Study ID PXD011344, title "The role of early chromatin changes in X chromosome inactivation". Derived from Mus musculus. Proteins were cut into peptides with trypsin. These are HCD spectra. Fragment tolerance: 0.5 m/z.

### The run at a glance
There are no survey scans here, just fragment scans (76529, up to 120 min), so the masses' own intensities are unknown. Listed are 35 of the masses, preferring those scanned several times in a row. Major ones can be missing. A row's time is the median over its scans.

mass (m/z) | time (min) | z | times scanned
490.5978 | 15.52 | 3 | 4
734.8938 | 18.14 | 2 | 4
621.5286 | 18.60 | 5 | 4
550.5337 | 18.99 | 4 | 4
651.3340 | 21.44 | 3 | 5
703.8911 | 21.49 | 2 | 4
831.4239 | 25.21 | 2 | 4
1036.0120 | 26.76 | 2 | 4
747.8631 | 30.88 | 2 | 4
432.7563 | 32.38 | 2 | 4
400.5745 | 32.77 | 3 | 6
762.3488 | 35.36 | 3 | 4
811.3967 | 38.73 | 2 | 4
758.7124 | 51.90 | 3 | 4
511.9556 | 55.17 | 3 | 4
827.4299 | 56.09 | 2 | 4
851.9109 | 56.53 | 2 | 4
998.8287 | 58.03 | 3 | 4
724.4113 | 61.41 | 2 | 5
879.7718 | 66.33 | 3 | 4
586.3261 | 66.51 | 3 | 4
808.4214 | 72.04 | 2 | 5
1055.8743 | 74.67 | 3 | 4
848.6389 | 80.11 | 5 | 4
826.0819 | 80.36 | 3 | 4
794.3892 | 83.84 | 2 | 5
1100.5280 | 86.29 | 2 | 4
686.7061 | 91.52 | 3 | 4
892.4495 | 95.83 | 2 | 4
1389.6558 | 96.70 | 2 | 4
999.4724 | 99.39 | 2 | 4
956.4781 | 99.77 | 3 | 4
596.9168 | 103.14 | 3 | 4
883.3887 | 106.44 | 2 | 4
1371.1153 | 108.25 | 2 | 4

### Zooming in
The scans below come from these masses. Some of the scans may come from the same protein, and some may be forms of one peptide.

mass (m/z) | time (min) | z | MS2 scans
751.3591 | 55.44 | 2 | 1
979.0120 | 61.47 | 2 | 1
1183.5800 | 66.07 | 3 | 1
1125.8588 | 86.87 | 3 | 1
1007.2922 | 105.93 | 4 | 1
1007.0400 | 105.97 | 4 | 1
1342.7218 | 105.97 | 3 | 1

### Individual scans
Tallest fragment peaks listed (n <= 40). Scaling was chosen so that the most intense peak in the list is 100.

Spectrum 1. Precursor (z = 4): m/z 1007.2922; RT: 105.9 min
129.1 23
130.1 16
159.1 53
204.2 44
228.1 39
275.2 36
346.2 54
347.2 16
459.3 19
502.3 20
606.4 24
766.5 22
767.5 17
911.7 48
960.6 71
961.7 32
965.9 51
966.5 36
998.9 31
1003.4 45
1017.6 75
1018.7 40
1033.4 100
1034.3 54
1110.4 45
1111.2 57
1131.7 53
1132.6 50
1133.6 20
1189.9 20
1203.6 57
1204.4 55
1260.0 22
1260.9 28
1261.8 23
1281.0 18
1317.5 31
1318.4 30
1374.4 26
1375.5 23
Assignments: {"204.2": "y2", "275.2": "y3", "346.2": "y4", "459.3": "y5", "606.4": "y6", "960.6": "y10", "1017.6": "y11", "1131.7": "y12", "228.1": "b2", "766.5": "b7", "1033.4": "b19^2", "1110.4": "b21^2", "1203.6": "b22^2", "1260.0": "b23^2", "1317.5": "b24^2", "1374.4": "b25^2", "965.9": "b26^3", "1189.9": "b33^3", "129.1": "y1-H2O", "159.1": "immonium W", "961.7": "y10 isotope", "1018.7": "y11 isotope"}
Assignment: LNVAIVRPSIVGASWKEPFPGWIDNFNGPSGLFIAAGK via the M+1 peak
Certainty: 0.35
Also possible: none
Protein: Fatty acyl-CoA reductase 1 (Far1, Q922J9), if the peptide is right

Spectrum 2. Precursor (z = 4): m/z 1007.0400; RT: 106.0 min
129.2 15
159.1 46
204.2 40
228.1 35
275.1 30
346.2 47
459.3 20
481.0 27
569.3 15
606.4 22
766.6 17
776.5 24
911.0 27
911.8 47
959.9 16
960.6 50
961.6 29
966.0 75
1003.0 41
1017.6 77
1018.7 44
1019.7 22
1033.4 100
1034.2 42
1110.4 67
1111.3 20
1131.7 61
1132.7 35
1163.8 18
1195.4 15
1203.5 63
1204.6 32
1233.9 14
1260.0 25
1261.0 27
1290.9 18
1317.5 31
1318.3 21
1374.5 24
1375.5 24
Assignments: {"204.2": "y2", "275.1": "y3", "346.2": "y4", "459.3": "y5", "606.4": "y6", "776.5": "y8", "960.6": "y10", "481.0": "y10^2", "1017.6": "y11", "1131.7": "y12", "1233.9": "y35^3", "228.1": "b2", "766.6": "b7", "1290.9": "b13", "911.0": "b17^2", "1033.4": "b19^2", "1110.4": "b21^2", "1203.5": "b22^2", "1260.0": "b23^2", "1317.5": "b24^2", "1374.5": "b25^2", "129.2": "y1-H2O", "159.1": "immonium W", "961.6": "y10 isotope", "1018.7": "y11 isotope", "1132.7": "y12 isotope"}
Assignment: LNVAIVRPSIVGASWKEPFPGWIDNFNGPSGLFIAAGK
Certainty: 0.99
Also possible: none
Protein: Fatty acyl-CoA reductase 1 (Far1, Q922J9)

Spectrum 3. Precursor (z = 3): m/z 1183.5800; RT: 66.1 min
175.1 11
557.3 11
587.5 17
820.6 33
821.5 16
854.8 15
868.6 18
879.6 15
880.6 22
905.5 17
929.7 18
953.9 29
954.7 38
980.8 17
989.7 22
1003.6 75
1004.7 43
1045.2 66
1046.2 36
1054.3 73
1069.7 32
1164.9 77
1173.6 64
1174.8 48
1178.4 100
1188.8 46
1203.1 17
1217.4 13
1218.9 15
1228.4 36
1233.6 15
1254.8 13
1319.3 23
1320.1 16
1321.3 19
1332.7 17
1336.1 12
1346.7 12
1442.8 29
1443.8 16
Assignments: {"175.1": "y1", "1173.6": "y10", "587.5": "y10^2", "1442.8": "y13", "868.6": "b17^2", "953.9": "b19^2", "1003.6": "b20^2", "1054.3": "b21^2", "1188.8": "b24^2", "557.3": "y5-H2O", "1045.2": "b21-H2O^2", "1228.4": "b25-H2O^2", "1174.8": "y10 isotope", "1443.8": "y13 isotope"}
Assignment: (ac)-AADGVDERSPLLSASHSGNVTPTAPPYLQESSPR
Certainty: 0.60
Also possible: none
Protein: Type 2 phosphatidylinositol 4,5-bisphosphate 4-phosphatase (Pip4p2, Q9CZX7), if the peptide is right

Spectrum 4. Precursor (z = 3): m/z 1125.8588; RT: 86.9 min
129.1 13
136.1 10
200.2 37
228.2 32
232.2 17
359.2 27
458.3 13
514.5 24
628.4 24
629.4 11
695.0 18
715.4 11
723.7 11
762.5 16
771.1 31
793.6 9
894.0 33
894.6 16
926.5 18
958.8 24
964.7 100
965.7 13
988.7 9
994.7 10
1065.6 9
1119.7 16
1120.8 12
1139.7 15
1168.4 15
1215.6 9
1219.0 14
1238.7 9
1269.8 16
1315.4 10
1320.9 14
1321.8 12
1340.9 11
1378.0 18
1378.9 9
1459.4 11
Assignments: {"994.7": "y8", "988.7": "y16^2", "1139.7": "y19^2", "1168.4": "y20^2", "1219.0": "y21^2", "1320.9": "y23^2", "1378.0": "y24^2", "1459.4": "y25^2", "228.2": "b2", "359.2": "b3", "458.3": "b4", "894.6": "b23^3", "129.1": "y1-H2O", "200.2": "a2", "1119.7": "p-H2O^3", "136.1": "immonium Y"}
Assignment: NIMVYNCTTGSTNPFHWGEVEYHVISTFK via the M+1 peak
Certainty: 0.75
Also possible: NIMVYNCTTGSTN(deam)PFHWGEVEYHVISTFK (0.10)
Protein: Fatty acyl-CoA reductase 1 (Far1, Q922J9)

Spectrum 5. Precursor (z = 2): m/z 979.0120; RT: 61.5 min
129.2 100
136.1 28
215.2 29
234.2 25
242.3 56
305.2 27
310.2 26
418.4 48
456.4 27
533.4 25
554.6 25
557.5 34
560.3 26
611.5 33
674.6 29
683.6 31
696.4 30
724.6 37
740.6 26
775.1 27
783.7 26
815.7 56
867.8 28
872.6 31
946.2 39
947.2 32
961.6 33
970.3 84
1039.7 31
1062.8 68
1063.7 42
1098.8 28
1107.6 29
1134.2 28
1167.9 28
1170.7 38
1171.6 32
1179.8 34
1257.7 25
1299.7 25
Assignments: {"305.2": "y3", "418.4": "y4", "533.4": "y5", "696.4": "y6", "1039.7": "y9", "1170.7": "y10", "1299.7": "y11", "815.7": "y14^2", "215.2": "b2", "456.4": "b4", "557.5": "b5", "129.2": "y1-H2O", "310.2": "b3-H2O", "970.3": "p-H2O^2", "136.1": "immonium Y", "1171.6": "y10 isotope"}
Assignment: LTLKTTEMETIYDLGTK
Certainty: 0.99
Also possible: none
Protein: RuvB-like 2 (Ruvbl2, Q9WTM5)

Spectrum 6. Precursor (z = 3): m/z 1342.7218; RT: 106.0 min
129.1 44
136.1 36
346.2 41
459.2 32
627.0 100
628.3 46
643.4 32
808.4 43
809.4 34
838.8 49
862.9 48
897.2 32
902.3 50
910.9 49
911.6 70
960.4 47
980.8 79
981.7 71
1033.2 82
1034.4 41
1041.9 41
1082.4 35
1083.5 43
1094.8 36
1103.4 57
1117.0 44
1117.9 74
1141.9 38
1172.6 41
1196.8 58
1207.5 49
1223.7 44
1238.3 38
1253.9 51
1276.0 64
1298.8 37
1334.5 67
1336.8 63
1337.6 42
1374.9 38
Assignments: {"346.2": "y4", "459.2": "y5", "960.4": "y10", "980.8": "y19^2", "1103.4": "y21^2", "1172.6": "y33^3", "1033.2": "b19^2", "129.1": "y1-H2O", "1336.8": "p-H2O^3"}
Assignment: LNVAIVRPSIVGASWKEPFPGWIDNFNGPSGLFIAAGK via the M+1 peak
Certainty: 0.50
Also possible: LNVAIVRPSIVGASWKEPFPGWIDNFN(deam)GPSGLFIAAGK (0.05)
Protein: Fatty acyl-CoA reductase 1 (Far1, Q922J9), if the peptide is right

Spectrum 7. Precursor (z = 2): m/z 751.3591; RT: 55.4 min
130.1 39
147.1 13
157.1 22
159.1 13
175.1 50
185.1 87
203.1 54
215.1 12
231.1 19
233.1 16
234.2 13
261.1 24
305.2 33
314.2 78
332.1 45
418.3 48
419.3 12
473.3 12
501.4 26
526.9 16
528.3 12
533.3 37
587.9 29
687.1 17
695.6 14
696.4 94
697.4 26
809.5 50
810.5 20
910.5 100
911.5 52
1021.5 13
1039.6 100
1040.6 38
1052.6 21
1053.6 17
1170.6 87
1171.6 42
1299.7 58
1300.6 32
Relative to scan 5, the neutral mass is about 455.31 Da lighter. The peaks in common include that scan's y3, y4, y5, y6, y9, y10 and y11.
Assignments: {"147.1": "y1", "305.2": "y3", "418.3": "y4", "533.3": "y5", "696.4": "y6", "809.5": "y7", "910.5": "y8", "1039.6": "y9", "1170.6": "y10", "1299.7": "y11", "203.1": "b2", "332.1": "b3", "130.1": "y1-NH3", "231.1": "y2-NH3", "1021.5": "y9-H2O", "185.1": "b2-H2O", "314.2": "b3-H2O", "175.1": "a2", "419.3": "y4 isotope", "697.4": "y6 isotope", "810.5": "y7 isotope", "911.5": "y8 isotope", "1040.6": "y9 isotope", "1171.6": "y10 isotope", "1300.6": "y11 isotope"}
Assignment: TTEMETIYDLGTK
Certainty: 0.99
Also possible: none
Protein: RuvB-like 2 (Ruvbl2, Q9WTM5)

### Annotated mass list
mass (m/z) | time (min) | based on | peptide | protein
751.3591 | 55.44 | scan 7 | TTEMETIYDLGTK | Ruvbl2
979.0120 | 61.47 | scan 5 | LTLKTTEMETIYDLGTK | Ruvbl2
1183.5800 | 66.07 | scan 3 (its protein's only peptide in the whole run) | (ac)-AADGVDERSPLLSASHSGNVTPTAPPYLQESSPR (uncertain) | Pip4p2, if the peptide is right (rests on one peptide)
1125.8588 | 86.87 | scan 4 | NIMVYNCTTGSTNPFHWGEVEYHVISTFK via the M+1 peak (uncertain) | Far1
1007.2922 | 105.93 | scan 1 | LNVAIVRPSIVGASWKEPFPGWIDNFNGPSGLFIAAGK via the M+1 peak (only a guess) | Far1, if the peptide is right
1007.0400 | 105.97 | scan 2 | LNVAIVRPSIVGASWKEPFPGWIDNFNGPSGLFIAAGK | Far1
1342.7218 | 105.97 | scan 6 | LNVAIVRPSIVGASWKEPFPGWIDNFNGPSGLFIAAGK via the M+1 peak (only a guess) | Far1, if the peptide is right

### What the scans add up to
- Scans 2 and 4: 2 peptides of Fatty acyl-CoA reductase 1 (Far1, Q922J9). These scans cover residues 222-259 and 299-327 of its 515 residues. Scans 1 and 6 may belong here too.
- Scans 5 and 7: 2 peptides of RuvB-like 2 (Ruvbl2, Q9WTM5). These scans cover residues 161-177 of its 463 residues.